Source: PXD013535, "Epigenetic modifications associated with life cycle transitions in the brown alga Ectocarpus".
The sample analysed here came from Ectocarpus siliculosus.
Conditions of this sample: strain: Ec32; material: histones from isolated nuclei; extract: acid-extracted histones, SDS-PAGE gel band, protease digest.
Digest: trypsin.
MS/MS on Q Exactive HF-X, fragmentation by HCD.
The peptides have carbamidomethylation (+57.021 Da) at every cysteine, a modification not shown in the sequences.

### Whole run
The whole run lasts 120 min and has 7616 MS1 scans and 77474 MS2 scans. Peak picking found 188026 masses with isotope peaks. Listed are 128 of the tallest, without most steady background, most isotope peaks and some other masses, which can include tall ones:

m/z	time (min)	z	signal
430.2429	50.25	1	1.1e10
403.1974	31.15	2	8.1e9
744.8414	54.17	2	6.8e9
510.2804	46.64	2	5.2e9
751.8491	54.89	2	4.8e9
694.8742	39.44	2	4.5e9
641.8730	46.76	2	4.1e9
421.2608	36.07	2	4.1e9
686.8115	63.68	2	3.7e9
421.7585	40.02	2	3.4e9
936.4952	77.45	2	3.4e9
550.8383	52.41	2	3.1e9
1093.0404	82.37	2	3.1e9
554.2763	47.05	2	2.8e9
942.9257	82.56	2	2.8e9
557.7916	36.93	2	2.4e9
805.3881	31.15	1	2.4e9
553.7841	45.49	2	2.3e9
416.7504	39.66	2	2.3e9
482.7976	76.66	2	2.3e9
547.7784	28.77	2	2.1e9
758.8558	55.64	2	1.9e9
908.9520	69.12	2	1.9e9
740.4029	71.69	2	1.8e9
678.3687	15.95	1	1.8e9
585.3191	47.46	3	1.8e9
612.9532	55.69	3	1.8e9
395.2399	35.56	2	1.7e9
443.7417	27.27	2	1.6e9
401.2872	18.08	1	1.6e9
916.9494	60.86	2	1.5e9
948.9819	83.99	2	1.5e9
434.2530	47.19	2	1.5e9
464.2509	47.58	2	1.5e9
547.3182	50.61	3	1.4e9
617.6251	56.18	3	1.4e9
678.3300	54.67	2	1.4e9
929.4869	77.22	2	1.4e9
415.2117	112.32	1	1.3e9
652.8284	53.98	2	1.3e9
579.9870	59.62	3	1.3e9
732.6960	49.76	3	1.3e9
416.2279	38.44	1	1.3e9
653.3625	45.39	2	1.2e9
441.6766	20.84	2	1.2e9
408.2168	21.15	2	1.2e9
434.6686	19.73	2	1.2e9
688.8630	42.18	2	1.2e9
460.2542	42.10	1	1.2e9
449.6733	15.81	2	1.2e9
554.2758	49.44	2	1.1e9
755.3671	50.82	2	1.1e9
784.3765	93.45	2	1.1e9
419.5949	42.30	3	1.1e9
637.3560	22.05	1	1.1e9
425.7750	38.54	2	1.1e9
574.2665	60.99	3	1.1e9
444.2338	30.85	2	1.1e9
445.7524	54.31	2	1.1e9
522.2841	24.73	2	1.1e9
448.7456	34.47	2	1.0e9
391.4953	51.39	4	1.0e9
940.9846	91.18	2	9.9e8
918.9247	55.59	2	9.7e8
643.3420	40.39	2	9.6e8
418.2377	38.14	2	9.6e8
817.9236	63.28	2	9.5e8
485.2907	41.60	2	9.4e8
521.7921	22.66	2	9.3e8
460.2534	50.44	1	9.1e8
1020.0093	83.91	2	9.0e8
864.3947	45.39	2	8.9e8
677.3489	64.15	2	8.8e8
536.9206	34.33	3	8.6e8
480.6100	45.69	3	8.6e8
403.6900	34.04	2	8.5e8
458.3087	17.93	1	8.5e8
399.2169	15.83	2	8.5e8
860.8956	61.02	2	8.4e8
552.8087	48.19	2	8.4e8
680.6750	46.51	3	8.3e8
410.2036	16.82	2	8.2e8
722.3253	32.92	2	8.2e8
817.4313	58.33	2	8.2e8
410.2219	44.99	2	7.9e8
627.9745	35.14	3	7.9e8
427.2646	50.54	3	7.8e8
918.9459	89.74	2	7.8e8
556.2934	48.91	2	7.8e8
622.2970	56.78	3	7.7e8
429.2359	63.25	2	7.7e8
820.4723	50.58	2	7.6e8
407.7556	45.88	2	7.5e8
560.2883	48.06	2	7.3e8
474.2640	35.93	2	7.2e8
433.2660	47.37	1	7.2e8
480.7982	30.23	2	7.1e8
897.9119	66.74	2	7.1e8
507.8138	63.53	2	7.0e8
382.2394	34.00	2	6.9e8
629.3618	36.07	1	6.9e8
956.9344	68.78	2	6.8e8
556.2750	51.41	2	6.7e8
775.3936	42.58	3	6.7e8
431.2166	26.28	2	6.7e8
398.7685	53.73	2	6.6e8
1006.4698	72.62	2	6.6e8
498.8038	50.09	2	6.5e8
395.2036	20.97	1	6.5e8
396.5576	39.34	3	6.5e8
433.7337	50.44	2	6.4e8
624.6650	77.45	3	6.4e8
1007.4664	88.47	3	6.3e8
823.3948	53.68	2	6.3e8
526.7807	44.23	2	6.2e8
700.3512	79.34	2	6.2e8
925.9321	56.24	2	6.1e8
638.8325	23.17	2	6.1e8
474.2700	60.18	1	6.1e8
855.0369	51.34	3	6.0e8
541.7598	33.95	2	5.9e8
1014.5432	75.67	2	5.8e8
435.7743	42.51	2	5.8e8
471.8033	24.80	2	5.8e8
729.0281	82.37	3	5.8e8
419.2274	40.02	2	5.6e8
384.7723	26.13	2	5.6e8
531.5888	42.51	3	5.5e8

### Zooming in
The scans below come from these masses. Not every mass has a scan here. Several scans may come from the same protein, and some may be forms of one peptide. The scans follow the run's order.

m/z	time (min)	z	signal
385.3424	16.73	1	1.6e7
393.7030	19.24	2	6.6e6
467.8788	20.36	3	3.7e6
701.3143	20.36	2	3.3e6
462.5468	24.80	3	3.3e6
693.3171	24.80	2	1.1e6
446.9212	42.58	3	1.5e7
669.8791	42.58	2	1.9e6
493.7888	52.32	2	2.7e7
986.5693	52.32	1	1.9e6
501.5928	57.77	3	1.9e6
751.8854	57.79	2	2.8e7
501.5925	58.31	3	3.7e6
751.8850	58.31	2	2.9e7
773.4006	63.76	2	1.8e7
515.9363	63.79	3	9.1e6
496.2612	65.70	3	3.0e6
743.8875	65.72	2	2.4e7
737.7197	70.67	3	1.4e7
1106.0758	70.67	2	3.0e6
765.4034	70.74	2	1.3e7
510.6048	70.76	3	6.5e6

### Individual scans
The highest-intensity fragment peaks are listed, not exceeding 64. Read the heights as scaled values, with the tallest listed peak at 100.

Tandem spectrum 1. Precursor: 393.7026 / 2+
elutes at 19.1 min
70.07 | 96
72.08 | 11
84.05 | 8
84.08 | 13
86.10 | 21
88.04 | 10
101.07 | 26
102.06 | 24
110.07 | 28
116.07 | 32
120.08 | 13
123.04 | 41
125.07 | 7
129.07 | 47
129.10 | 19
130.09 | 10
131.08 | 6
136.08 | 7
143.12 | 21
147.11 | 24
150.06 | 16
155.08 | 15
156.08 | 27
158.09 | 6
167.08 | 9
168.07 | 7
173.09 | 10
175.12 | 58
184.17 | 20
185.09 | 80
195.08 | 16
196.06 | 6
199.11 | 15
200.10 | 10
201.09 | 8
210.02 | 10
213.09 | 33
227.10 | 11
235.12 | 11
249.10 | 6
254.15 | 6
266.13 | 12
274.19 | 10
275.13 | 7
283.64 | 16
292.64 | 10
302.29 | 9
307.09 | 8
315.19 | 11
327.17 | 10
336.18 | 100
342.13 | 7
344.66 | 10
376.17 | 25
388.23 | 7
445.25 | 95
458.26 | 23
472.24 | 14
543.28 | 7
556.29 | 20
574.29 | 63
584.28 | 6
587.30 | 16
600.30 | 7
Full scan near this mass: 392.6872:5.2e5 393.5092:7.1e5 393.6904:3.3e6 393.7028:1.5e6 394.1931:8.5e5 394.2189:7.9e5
Candidates:
* AGAEEK[Methyl]AP: 0.40
* AGAEE[Methyl]KAP: 0.15
The fragments leave the site open.
From: proteasome endopeptidase complex (Esi_0028_0142, D8LK43), if the peptide is right
What each peak is, taking the likeliest candidate: 70.07 = Imm-P, 84.05 = Imm-E-H2O, 101.07 = a2, 102.06 = Imm-E, 116.07 = y1, 129.07 = b2, 200.10 = b3, 458.26 = y4, 472.24 = AEEK[Methyl] internal, 587.30 = y5, 600.30 = b6

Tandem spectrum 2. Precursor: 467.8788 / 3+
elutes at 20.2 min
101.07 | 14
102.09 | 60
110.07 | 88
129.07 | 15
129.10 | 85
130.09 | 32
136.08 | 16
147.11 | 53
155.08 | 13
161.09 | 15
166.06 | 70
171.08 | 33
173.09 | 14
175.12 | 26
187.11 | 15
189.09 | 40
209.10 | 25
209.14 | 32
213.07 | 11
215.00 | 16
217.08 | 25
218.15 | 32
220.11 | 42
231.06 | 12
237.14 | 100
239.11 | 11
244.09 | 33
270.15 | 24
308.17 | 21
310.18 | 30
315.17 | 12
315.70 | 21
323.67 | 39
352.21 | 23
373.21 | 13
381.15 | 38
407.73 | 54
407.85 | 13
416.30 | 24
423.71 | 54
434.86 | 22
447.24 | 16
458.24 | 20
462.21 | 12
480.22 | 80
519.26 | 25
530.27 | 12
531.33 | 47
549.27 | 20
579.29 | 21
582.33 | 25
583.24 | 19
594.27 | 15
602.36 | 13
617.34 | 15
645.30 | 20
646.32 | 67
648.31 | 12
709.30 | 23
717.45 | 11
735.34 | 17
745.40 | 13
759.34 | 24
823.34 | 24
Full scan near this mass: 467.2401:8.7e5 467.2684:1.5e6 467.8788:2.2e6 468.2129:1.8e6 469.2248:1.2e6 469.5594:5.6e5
Candidates:
* VHAGDVNDM[Oxidation]HYK: 0.99
From: proteasome endopeptidase complex (Esi_0028_0142, D8LK43)
What each peak is: 110.07 = Imm-H, 129.10 = y1-H2O, 130.09 = y1-NH3, 136.08 = Imm-Y, 147.11 = y1, 209.14 = a2, 237.14 = b2, 244.09 = AGD internal, 308.17 = b3, 310.18 = y2, 381.15 = HAGD internal, 434.86 = y11^3+, 447.24 = y3, 480.22 = b5, 530.27 = y4-CH4SO, 579.29 = b6, 594.27 = y4, 645.30 = y5-CH4SO, 709.30 = y5, 759.34 = y6-CH4SO, 823.34 = y6

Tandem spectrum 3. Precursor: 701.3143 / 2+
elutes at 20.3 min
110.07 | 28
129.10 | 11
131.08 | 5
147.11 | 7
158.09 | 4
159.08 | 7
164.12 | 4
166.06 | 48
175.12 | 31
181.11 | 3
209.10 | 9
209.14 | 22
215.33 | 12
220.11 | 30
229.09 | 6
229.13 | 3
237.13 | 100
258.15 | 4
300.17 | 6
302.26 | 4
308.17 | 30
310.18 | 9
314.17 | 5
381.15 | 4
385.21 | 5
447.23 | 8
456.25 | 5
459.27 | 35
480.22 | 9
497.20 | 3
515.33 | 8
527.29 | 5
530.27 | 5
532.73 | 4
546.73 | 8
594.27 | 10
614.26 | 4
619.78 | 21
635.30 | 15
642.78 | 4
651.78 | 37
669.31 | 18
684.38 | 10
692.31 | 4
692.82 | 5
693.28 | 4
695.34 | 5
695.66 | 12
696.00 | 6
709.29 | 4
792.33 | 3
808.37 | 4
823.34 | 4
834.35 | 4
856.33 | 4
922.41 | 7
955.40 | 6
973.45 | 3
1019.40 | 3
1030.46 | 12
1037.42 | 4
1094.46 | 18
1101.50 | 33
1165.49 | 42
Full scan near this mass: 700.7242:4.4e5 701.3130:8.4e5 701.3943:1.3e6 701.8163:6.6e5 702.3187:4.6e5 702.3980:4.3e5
The same neutral mass as scan 2, in a different charge state and at about the same time. Shared peaks include that scan's b3, b5, y1, y2, y3, y4, y5 and y6.
Candidates:
* VHAGDVNDM[Oxidation]HYK: 0.99
From: proteasome endopeptidase complex (Esi_0028_0142, D8LK43)
What each peak is: 110.07 = Imm-H, 129.10 = y1-H2O, 147.11 = y1, 181.11 = HA-CO internal, 209.10 = HA internal, 209.14 = a2, 237.13 = b2, 308.17 = b3, 310.18 = y2, 381.15 = HAGD internal, 447.23 = y3, 480.22 = b5, 530.27 = y4-CH4SO, 546.73 = b10^2+, 594.27 = y4, 619.78 = y11-CH4SO^2+, 642.78 = y11-H2O^2+, 651.78 = y11^2+, 669.31 = p-CH4SO^2+, 692.31 = p-H2O^2+, 692.82 = p-H2O^2+ iso1, 709.29 = y5, 823.34 = y6, 922.41 = y7, 955.40 = b9, 1030.46 = y9-CH4SO, 1037.42 = y8, 1094.46 = y9, 1101.50 = y10-CH4SO, 1165.49 = y10

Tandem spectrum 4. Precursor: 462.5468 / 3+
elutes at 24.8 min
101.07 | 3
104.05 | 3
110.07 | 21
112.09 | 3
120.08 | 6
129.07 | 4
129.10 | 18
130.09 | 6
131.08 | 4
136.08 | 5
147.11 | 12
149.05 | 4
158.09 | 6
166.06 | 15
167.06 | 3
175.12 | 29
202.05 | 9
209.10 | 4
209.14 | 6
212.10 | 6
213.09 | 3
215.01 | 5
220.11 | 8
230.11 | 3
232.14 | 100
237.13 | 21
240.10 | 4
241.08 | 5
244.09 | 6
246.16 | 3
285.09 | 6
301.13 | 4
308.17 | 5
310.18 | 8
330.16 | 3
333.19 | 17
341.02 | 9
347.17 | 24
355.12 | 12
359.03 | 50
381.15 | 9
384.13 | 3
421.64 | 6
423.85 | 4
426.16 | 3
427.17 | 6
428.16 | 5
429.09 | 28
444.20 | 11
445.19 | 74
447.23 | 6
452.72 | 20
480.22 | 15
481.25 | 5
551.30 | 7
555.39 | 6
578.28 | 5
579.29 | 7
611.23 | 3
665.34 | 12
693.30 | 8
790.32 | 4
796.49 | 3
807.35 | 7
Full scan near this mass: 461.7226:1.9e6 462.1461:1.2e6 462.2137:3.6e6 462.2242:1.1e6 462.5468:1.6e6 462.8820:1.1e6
Relative to scan 3, this peptide measures about 16.00 Da lighter. Shared peaks include scan 3's b2, b3, b5, y1, y2 and y3. Shifted by that mass: that scan's y4 to 578.28, y5 to 693.30, y6 to 807.35.
Candidates:
* VHAGDVNDMHYK: 0.99
From: proteasome endopeptidase complex (Esi_0028_0142, D8LK43)
What each peak is: 104.05 = Imm-M, 110.07 = Imm-H, 129.10 = y1-H2O, 130.09 = y1-NH3, 136.08 = Imm-Y, 147.11 = y1, 209.14 = a2, 237.13 = b2, 244.09 = AGD internal, 308.17 = b3, 310.18 = y2, 347.17 = b7^2+, 381.15 = HAGD internal, 384.13 = DMH internal, 447.23 = y3, 480.22 = b5, 551.30 = a6, 578.28 = y4, 579.29 = b6, 693.30 = y5, 790.32 = y6-NH3, 807.35 = y6

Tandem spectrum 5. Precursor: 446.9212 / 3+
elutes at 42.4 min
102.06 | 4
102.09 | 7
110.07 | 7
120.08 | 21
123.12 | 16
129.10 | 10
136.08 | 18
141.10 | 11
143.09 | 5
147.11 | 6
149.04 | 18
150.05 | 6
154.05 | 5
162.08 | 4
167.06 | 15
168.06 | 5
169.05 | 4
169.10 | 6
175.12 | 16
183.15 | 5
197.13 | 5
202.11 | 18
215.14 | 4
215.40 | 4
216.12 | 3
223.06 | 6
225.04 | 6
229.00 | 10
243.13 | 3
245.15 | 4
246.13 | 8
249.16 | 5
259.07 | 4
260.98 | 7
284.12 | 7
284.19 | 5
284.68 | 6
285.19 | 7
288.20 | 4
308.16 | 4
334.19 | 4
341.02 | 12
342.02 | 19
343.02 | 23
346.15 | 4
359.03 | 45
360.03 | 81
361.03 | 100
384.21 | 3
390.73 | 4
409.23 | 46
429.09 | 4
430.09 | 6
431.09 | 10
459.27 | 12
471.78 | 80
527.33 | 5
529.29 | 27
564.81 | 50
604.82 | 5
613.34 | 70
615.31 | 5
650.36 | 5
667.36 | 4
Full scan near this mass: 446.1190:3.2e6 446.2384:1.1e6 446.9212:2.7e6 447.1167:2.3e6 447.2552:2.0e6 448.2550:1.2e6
Candidates:
* IPADIRVDGGVAR: 0.99
From: pyridoxal 5'-phosphate synthase (glutamine hydrolyzing) (Esi_0185_0038, D7FP46)
What each peak is: 175.12 = y1, 183.15 = a2, 284.12 = PAD internal, 409.23 = y12^3+, 459.27 = y5, 471.78 = y9^2+, 529.29 = y10^2+, 564.81 = y11^2+, 604.82 = y12-NH3^2+, 613.34 = y12^2+

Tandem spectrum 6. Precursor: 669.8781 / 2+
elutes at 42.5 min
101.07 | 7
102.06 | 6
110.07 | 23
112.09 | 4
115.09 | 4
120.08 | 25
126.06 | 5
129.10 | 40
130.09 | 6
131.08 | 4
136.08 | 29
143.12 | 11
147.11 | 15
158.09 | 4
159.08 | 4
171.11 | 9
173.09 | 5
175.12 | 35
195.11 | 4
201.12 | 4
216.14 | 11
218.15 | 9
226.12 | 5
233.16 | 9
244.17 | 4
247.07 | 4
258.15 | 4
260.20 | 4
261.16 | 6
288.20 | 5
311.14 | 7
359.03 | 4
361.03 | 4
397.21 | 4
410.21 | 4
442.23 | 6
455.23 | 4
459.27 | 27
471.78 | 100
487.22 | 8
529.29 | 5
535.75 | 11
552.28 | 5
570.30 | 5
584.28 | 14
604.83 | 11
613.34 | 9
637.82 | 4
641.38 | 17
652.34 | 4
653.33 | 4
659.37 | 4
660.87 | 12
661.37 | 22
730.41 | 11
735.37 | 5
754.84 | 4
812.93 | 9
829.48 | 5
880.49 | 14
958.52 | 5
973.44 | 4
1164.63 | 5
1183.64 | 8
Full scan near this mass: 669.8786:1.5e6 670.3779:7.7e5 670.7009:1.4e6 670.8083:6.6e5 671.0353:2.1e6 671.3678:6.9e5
Same neutral mass as scan 5, at another charge and at about the same time. The peaks in common include scan 5's y1, y5, y9^2+, y10^2+ and y12^2+.
Candidates:
* IPADIRVDGGVAR: 0.99
From: pyridoxal 5'-phosphate synthase (glutamine hydrolyzing) (Esi_0185_0038, D7FP46)
What each peak is: 112.09 = Imm-R-NH3, 158.09 = y1-NH3, 175.12 = y1, 397.21 = b4, 459.27 = y5, 471.78 = y9^2+, 529.29 = y10^2+, 604.83 = y12-NH3^2+, 613.34 = y12^2+, 660.87 = p-H2O^2+, 661.37 = p-NH3^2+, 880.49 = b8, 1164.63 = b12
Likely interfering peptide: VASKPTKDPQEVALEEIR (3+, m/z 670.70): 171.11 = b2, 258.15 = b3, 288.20 = y2, 659.37 = y5, 730.41 = y6, 829.48 = y7, 958.52 = y8, 1183.64 = y10

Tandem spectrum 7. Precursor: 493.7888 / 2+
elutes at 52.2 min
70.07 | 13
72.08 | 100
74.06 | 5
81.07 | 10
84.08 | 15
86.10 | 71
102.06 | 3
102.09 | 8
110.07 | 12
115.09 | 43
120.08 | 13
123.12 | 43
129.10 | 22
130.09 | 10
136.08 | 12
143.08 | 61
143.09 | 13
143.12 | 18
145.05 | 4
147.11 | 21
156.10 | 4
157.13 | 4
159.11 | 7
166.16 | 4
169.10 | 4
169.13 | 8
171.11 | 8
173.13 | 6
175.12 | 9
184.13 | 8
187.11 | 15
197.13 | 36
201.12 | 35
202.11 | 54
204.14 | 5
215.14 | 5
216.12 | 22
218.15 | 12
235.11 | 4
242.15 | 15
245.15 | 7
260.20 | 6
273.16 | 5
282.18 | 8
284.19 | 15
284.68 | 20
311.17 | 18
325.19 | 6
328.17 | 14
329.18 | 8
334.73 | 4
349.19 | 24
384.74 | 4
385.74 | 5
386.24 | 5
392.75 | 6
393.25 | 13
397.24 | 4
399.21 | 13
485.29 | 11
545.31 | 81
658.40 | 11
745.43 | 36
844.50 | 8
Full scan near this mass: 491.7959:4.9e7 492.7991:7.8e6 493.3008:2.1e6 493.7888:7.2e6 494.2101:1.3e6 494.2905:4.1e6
Candidates:
* AAVSIPVMAK: 0.99
From: pyridoxal 5'-phosphate synthase (glutamine hydrolyzing) (Esi_0185_0038, D7FP46)
What each peak is: 70.07 = Imm-P, 72.08 = Imm-V, 84.08 = Imm-K-NH3, 86.10 = Imm-L/I, 115.09 = a2, 129.10 = y1-H2O, 130.09 = y1-NH3, 143.08 = b2, 143.12 = AV-CO internal, 147.11 = y1, 159.11 = VS-CO internal, 169.10 = VS-H2O internal, 169.13 = PV-CO internal, 171.11 = AV internal, 187.11 = VS internal, 197.13 = PV internal, 201.12 = y2-NH3, 218.15 = y2, 242.15 = b3, 273.16 = y5^2+, 311.17 = b4-H2O, 328.17 = PVM internal, 329.18 = b4, 349.19 = y3, 397.24 = VSIP internal, 399.21 = PVMA internal, 545.31 = y5, 658.40 = y6, 745.43 = y7, 844.50 = y8

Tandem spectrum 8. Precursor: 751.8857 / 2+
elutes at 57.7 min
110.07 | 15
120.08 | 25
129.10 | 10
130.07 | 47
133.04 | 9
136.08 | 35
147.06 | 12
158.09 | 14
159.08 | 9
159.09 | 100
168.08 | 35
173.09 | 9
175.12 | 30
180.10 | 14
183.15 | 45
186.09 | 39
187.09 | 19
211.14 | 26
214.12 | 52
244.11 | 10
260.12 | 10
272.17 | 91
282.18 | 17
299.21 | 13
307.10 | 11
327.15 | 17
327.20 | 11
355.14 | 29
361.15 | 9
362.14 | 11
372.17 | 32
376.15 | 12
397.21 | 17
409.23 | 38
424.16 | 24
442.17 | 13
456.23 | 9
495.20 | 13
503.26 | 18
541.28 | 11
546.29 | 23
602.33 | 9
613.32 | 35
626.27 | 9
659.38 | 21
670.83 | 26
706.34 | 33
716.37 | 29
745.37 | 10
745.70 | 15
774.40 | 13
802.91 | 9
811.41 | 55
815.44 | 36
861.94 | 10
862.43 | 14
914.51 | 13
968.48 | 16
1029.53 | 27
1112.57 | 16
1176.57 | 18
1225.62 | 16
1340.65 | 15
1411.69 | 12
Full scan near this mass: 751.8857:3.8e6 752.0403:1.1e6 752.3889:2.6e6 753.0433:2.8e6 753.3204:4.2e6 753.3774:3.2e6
Candidates:
* GGVIM[Oxidation]DVVNVEQAR: 0.99
From: pyridoxal 5'-phosphate synthase (glutamine hydrolyzing) (Esi_0185_0038, D7FP46)
What each peak is: 158.09 = y1-NH3, 175.12 = y1, 214.12 = b3, 299.21 = a4, 327.20 = b4, 503.26 = y4, 602.33 = y5, 716.37 = y6, 815.44 = y7, 914.51 = y8, 1029.53 = y9, 1112.57 = y10-CH4SO, 1176.57 = y10

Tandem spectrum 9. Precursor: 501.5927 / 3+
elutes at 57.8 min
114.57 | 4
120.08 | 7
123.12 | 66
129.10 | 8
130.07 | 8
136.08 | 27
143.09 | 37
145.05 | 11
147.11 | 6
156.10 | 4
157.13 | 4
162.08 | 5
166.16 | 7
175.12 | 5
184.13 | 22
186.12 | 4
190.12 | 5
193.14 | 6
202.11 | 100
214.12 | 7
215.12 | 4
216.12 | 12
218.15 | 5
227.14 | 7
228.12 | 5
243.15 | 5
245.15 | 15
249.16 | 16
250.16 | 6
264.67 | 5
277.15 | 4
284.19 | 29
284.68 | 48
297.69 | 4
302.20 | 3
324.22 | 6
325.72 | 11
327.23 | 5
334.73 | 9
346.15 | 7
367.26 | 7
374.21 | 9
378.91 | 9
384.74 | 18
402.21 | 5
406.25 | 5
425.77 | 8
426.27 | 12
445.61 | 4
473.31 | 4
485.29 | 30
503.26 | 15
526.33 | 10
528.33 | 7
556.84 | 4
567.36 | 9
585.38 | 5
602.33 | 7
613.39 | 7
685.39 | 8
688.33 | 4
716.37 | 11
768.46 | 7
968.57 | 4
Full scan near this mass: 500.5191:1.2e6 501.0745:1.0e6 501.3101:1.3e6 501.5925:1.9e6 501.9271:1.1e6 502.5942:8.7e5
Same neutral mass as scan 8, in a different charge state and at about the same time. Recurring here: scan 8's b3, y1, y4, y5 and y6.
Candidates:
* GGVIM[Oxidation]DVVNVEQAR: 0.90
From: pyridoxal 5'-phosphate synthase (glutamine hydrolyzing) (Esi_0185_0038, D7FP46)
What each peak is: 175.12 = y1, 186.12 = a3, 214.12 = b3, 374.21 = y3, 503.26 = y4, 602.33 = y5, 688.33 = b7, 716.37 = y6

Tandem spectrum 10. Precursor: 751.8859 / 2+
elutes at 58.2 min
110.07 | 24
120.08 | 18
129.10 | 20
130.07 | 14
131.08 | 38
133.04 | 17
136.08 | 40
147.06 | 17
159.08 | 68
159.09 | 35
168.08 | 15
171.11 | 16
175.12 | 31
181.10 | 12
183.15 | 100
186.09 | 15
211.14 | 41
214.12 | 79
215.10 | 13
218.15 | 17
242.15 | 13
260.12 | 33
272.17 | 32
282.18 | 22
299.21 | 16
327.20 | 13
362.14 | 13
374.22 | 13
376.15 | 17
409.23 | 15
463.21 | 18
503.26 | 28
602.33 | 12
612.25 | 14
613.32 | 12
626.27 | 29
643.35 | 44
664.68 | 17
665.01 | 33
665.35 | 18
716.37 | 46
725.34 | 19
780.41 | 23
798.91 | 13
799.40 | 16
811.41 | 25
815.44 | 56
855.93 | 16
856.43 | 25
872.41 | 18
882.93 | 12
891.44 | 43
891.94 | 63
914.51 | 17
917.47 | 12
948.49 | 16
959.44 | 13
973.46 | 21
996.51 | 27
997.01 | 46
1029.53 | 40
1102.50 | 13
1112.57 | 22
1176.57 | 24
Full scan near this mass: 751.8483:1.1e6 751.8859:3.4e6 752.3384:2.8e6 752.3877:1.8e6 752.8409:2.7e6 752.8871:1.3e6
Same precursor as scan 8. The peaks in common include scan 8's y1, y4, y5, y6, y7, y8, y9 and y10.
Candidates:
* GGVIM[Oxidation]DVVNVEQAR: 0.99
From: pyridoxal 5'-phosphate synthase (glutamine hydrolyzing) (Esi_0185_0038, D7FP46)
What each peak is: 175.12 = y1, 214.12 = b3, 299.21 = a4, 327.20 = b4, 362.14 = M[Oxidation]DV internal, 374.22 = y3, 376.15 = IM[Oxidation]D internal, 503.26 = y4, 602.33 = y5, 716.37 = y6, 815.44 = y7, 914.51 = y8, 1029.53 = y9, 1112.57 = y10-CH4SO, 1176.57 = y10

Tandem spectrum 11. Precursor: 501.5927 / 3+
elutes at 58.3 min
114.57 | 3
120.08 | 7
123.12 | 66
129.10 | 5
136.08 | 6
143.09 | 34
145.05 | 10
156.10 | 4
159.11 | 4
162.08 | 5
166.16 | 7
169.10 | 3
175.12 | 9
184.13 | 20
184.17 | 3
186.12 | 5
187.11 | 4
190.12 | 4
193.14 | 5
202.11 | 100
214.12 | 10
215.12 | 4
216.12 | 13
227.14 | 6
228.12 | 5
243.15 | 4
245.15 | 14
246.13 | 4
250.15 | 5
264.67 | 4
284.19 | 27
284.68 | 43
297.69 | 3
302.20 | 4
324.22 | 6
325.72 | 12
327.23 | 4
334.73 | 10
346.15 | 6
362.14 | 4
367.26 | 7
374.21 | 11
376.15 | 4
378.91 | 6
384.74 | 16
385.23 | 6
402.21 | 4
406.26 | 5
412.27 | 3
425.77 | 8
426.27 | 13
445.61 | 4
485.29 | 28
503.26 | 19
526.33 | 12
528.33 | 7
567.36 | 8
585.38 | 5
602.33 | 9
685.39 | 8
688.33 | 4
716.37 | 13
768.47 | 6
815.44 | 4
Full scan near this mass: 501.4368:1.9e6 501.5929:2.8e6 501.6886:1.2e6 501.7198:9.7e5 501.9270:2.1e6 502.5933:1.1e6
Same precursor as scan 9. Recurring here: scan 9's b3, b7, y1, y3, y4, y5 and y6.
Candidates:
* GGVIM[Oxidation]DVVNVEQAR: 0.90
From: pyridoxal 5'-phosphate synthase (glutamine hydrolyzing) (Esi_0185_0038, D7FP46)
What each peak is: 175.12 = y1, 186.12 = a3, 214.12 = b3, 374.21 = y3, 503.26 = y4, 602.33 = y5, 688.33 = b7, 716.37 = y6, 815.44 = y7

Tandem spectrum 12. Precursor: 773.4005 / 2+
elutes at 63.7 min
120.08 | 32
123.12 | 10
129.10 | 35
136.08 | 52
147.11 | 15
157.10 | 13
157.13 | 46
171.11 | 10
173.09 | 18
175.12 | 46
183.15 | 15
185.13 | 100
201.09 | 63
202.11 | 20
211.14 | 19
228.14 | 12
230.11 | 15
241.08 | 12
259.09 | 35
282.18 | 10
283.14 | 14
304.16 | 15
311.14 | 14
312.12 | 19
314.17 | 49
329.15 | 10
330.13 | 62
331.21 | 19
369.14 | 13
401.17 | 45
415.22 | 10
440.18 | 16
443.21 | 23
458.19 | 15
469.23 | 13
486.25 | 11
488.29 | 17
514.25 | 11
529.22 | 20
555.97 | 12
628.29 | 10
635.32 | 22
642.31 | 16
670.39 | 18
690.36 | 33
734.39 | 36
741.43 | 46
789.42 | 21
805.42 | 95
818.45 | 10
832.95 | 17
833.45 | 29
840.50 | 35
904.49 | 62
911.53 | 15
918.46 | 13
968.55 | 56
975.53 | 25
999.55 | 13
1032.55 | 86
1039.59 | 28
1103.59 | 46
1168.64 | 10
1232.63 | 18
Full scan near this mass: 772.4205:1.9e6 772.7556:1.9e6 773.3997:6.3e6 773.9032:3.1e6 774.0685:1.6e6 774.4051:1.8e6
Candidates:
* IAEEAGAVAVM[Oxidation]ALER: 0.99
From: pyridoxal 5'-phosphate synthase (glutamine hydrolyzing) (Esi_0185_0038, D7FP46)
What each peak is: 157.13 = a2, 171.11 = AV internal, 173.09 = AE-CO internal, 175.12 = y1, 185.13 = b2, 201.09 = AE internal, 228.14 = GAV internal, 241.08 = EE-H2O internal, 259.09 = EE internal, 304.16 = y2, 312.12 = AEE-H2O internal, 314.17 = b3, 329.15 = EAGA internal, 330.13 = AEE internal, 401.17 = AEEA internal, 415.22 = a4, 443.21 = b4, 486.25 = a5, 488.29 = y4, 514.25 = b5, 635.32 = y5, 642.31 = b7, 670.39 = y6-CH4SO, 734.39 = y6, 741.43 = y7-CH4SO, 805.42 = y7, 840.50 = y8-CH4SO, 904.49 = y8, 911.53 = y9-CH4SO, 968.55 = y10-CH4SO, 975.53 = y9, 1032.55 = y10, 1039.59 = y11-CH4SO, 1103.59 = y11, 1168.64 = y12-CH4SO, 1232.63 = y12

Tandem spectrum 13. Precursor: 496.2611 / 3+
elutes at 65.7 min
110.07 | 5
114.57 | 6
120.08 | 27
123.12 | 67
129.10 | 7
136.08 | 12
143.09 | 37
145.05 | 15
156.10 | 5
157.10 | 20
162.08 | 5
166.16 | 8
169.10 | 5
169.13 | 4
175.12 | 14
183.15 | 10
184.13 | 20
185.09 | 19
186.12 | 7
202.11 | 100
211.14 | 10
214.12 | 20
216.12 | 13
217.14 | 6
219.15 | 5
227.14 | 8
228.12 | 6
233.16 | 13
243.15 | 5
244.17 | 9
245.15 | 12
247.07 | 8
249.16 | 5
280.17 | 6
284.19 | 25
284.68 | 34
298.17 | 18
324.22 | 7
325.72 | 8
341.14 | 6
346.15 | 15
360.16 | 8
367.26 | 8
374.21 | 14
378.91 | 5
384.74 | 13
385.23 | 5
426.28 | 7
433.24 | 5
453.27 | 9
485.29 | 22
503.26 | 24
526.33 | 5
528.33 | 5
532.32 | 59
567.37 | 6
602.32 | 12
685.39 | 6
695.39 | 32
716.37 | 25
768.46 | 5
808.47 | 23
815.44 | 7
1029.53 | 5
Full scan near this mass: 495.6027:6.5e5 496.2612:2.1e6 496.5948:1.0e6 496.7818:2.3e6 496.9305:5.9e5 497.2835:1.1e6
Compared with scan 9, this peptide measures about 15.99 Da lighter. Shared peaks include that scan's b3, y1, y3, y4, y5 and y6.
Candidates:
* GGVIMDVVNVEQAR: 0.90
From: pyridoxal 5'-phosphate synthase (glutamine hydrolyzing) (Esi_0185_0038, D7FP46)
What each peak is: 175.12 = y1, 186.12 = a3, 214.12 = b3, 374.21 = y3, 503.26 = y4, 602.32 = y5, 716.37 = y6, 815.44 = y7, 1029.53 = y9

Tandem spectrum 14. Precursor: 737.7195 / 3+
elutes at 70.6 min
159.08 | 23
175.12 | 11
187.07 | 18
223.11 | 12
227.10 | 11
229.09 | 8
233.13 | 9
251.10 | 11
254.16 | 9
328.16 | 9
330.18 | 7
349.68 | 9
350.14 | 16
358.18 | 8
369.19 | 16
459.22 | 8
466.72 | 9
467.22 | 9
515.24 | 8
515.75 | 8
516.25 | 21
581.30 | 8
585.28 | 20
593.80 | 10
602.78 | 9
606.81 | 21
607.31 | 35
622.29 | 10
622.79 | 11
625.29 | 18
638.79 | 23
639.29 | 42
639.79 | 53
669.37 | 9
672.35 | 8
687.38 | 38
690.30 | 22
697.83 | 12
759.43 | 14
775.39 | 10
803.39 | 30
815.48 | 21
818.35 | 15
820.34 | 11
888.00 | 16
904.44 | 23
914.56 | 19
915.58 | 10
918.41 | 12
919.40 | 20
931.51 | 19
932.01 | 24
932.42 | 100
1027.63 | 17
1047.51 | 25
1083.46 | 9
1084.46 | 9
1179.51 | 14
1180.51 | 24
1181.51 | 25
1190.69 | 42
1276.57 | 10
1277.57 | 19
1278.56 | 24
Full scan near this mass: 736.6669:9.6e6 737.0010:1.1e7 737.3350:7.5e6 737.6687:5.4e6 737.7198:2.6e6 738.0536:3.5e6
Candidates:
* DAYSGSINNVYIVKPTGWVK: 0.90
From: proteasome endopeptidase complex (Esi_0028_0142, D8LK43)
What each peak is: 159.08 = a2, 187.07 = b2, 328.16 = NNV internal, 350.14 = b3, 669.37 = y6-H2O, 687.38 = y6, 759.43 = y13^2+, 815.48 = y7, 888.00 = y16^2+, 914.56 = y8, 931.51 = y17^2+, 932.01 = y17^2+ iso1, 1027.63 = y9, 1190.69 = y10

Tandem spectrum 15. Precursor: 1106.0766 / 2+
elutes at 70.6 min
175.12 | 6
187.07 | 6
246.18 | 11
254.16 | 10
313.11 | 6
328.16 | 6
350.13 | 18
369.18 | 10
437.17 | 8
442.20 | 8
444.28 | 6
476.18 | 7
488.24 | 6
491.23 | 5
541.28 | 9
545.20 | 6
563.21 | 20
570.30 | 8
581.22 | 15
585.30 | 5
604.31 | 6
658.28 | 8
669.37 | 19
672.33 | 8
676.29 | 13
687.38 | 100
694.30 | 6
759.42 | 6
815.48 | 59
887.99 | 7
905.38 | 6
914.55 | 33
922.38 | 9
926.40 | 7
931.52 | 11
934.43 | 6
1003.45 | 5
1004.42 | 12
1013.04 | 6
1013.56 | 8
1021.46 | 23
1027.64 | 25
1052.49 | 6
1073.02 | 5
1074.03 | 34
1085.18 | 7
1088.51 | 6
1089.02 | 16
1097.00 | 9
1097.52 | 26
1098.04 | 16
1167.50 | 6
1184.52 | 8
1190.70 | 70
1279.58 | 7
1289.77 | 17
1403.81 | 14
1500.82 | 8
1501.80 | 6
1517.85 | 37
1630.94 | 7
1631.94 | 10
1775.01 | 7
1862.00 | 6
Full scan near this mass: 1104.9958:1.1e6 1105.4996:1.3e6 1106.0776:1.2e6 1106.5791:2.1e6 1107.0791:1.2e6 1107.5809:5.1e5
Same neutral mass as scan 14, in a different charge state and at about the same time. Shared peaks include scan 14's y6, y7, y8, y9, y10, y13^2+, y16^2+ and y17^2+.
Candidates:
* DAYSGSINNVYIVKPTGWVK: 0.99
From: proteasome endopeptidase complex (Esi_0028_0142, D8LK43)
What each peak is: 187.07 = b2, 246.18 = y2, 328.16 = NNV internal, 350.13 = b3, 437.17 = b4, 476.18 = b5-H2O, 491.23 = NNVY internal, 541.28 = PTGWV internal, 563.21 = b6-H2O, 581.22 = b6, 669.37 = y6-H2O, 676.29 = b7-H2O, 687.38 = y6, 694.30 = b7, 759.42 = y13^2+, 815.48 = y7, 887.99 = y16^2+, 905.38 = b9-NH3, 914.55 = y8, 922.38 = b9, 931.52 = y17^2+, 1003.45 = b10-H2O, 1004.42 = b10-NH3, 1013.04 = y18^2+, 1021.46 = b10, 1027.64 = y9, 1167.50 = b11-NH3, 1184.52 = b11, 1190.70 = y10, 1279.58 = b12-H2O, 1289.77 = y11, 1403.81 = y12, 1500.82 = y13-NH3, 1517.85 = y13, 1630.94 = y14, 1631.94 = y14 iso1, 1775.01 = y16, 1862.00 = y17

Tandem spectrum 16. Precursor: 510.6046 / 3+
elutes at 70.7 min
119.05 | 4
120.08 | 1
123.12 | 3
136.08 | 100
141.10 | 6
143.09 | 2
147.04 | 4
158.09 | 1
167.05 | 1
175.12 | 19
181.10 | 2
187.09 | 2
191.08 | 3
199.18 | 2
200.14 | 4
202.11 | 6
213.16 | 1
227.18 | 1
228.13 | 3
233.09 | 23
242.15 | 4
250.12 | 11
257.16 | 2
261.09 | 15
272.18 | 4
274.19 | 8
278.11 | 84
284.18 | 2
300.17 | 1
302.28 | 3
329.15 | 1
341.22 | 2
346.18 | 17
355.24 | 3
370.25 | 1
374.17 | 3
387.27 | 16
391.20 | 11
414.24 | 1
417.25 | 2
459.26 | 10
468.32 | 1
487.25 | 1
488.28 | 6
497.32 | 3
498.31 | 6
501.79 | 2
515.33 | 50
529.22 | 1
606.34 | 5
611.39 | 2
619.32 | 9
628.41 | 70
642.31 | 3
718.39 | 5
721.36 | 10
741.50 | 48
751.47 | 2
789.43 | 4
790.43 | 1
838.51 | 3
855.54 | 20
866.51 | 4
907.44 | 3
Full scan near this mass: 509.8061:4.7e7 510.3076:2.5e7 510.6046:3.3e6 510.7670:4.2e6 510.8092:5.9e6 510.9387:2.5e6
Against scan 12, this peptide measures about 15.99 Da lighter. Shared peaks include that scan's b7, y1 and y4. Moved by the same mass: that scan's y5 to 619.32, y6 to 718.39, y7 to 789.43.
Candidates:
* IAEEAGAVAVMALER: 0.90
From: pyridoxal 5'-phosphate synthase (glutamine hydrolyzing) (Esi_0185_0038, D7FP46)
What each peak is: 158.09 = y1-NH3, 175.12 = y1, 417.25 = y3, 488.28 = y4, 619.32 = y5, 642.31 = b7, 718.39 = y6, 789.43 = y7
Likely interfering peptide: YNILQLVR (2+, m/z 509.81): 274.19 = y2, 278.11 = b2, 387.27 = y3, 391.20 = b3, 515.33 = y4, 628.41 = y5, 741.50 = y6, 855.54 = y7

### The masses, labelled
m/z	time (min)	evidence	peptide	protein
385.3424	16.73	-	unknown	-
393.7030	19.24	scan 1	AGAEEK[Methyl]AP (only a guess)	proteasome endopeptidase complex (D8LK43), if the peptide is right
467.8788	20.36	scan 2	VHAGDVNDM[Oxidation]HYK	proteasome endopeptidase complex (D8LK43)
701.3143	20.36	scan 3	VHAGDVNDM[Oxidation]HYK	proteasome endopeptidase complex (D8LK43)
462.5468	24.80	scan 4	VHAGDVNDMHYK	proteasome endopeptidase complex (D8LK43)
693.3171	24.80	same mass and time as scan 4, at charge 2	VHAGDVNDMHYK	proteasome endopeptidase complex (D8LK43)
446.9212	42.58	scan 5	IPADIRVDGGVAR	pyridoxal 5'-phosphate synthase (glutamine hydrolyzing) (D7FP46)
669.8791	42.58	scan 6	IPADIRVDGGVAR	pyridoxal 5'-phosphate synthase (glutamine hydrolyzing) (D7FP46)
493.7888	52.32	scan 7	AAVSIPVMAK	pyridoxal 5'-phosphate synthase (glutamine hydrolyzing) (D7FP46)
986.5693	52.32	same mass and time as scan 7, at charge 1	AAVSIPVMAK	pyridoxal 5'-phosphate synthase (glutamine hydrolyzing) (D7FP46)
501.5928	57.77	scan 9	GGVIM[Oxidation]DVVNVEQAR	pyridoxal 5'-phosphate synthase (glutamine hydrolyzing) (D7FP46)
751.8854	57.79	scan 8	GGVIM[Oxidation]DVVNVEQAR	pyridoxal 5'-phosphate synthase (glutamine hydrolyzing) (D7FP46)
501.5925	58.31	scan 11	GGVIM[Oxidation]DVVNVEQAR	pyridoxal 5'-phosphate synthase (glutamine hydrolyzing) (D7FP46)
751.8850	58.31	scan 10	GGVIM[Oxidation]DVVNVEQAR	pyridoxal 5'-phosphate synthase (glutamine hydrolyzing) (D7FP46)
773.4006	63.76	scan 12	IAEEAGAVAVM[Oxidation]ALER	pyridoxal 5'-phosphate synthase (glutamine hydrolyzing) (D7FP46)
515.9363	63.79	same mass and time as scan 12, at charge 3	IAEEAGAVAVM[Oxidation]ALER	pyridoxal 5'-phosphate synthase (glutamine hydrolyzing) (D7FP46)
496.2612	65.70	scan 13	GGVIMDVVNVEQAR	pyridoxal 5'-phosphate synthase (glutamine hydrolyzing) (D7FP46)
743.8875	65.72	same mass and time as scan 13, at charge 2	GGVIMDVVNVEQAR	pyridoxal 5'-phosphate synthase (glutamine hydrolyzing) (D7FP46)
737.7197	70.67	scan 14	DAYSGSINNVYIVKPTGWVK	proteasome endopeptidase complex (D8LK43)
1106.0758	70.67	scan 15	DAYSGSINNVYIVKPTGWVK	proteasome endopeptidase complex (D8LK43)
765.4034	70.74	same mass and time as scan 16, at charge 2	IAEEAGAVAVMALER	pyridoxal 5'-phosphate synthase (glutamine hydrolyzing) (D7FP46)
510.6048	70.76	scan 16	IAEEAGAVAVMALER	pyridoxal 5'-phosphate synthase (glutamine hydrolyzing) (D7FP46)

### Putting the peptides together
- Scans 2, 3, 4, 14 and 15: 2 peptides of proteasome endopeptidase complex (Esi_0028_0142, D8LK43). These scans cover residues 235-266 of its 286 residues. Scan 1 may belong here too.
- Scans 5, 6, 7, 8, 9, 10, 11, 12, 13 and 16: 4 peptides of pyridoxal 5'-phosphate synthase (glutamine hydrolyzing) (Esi_0185_0038, D7FP46). These scans cover residues 13-54 and 66-75 of its 315 residues.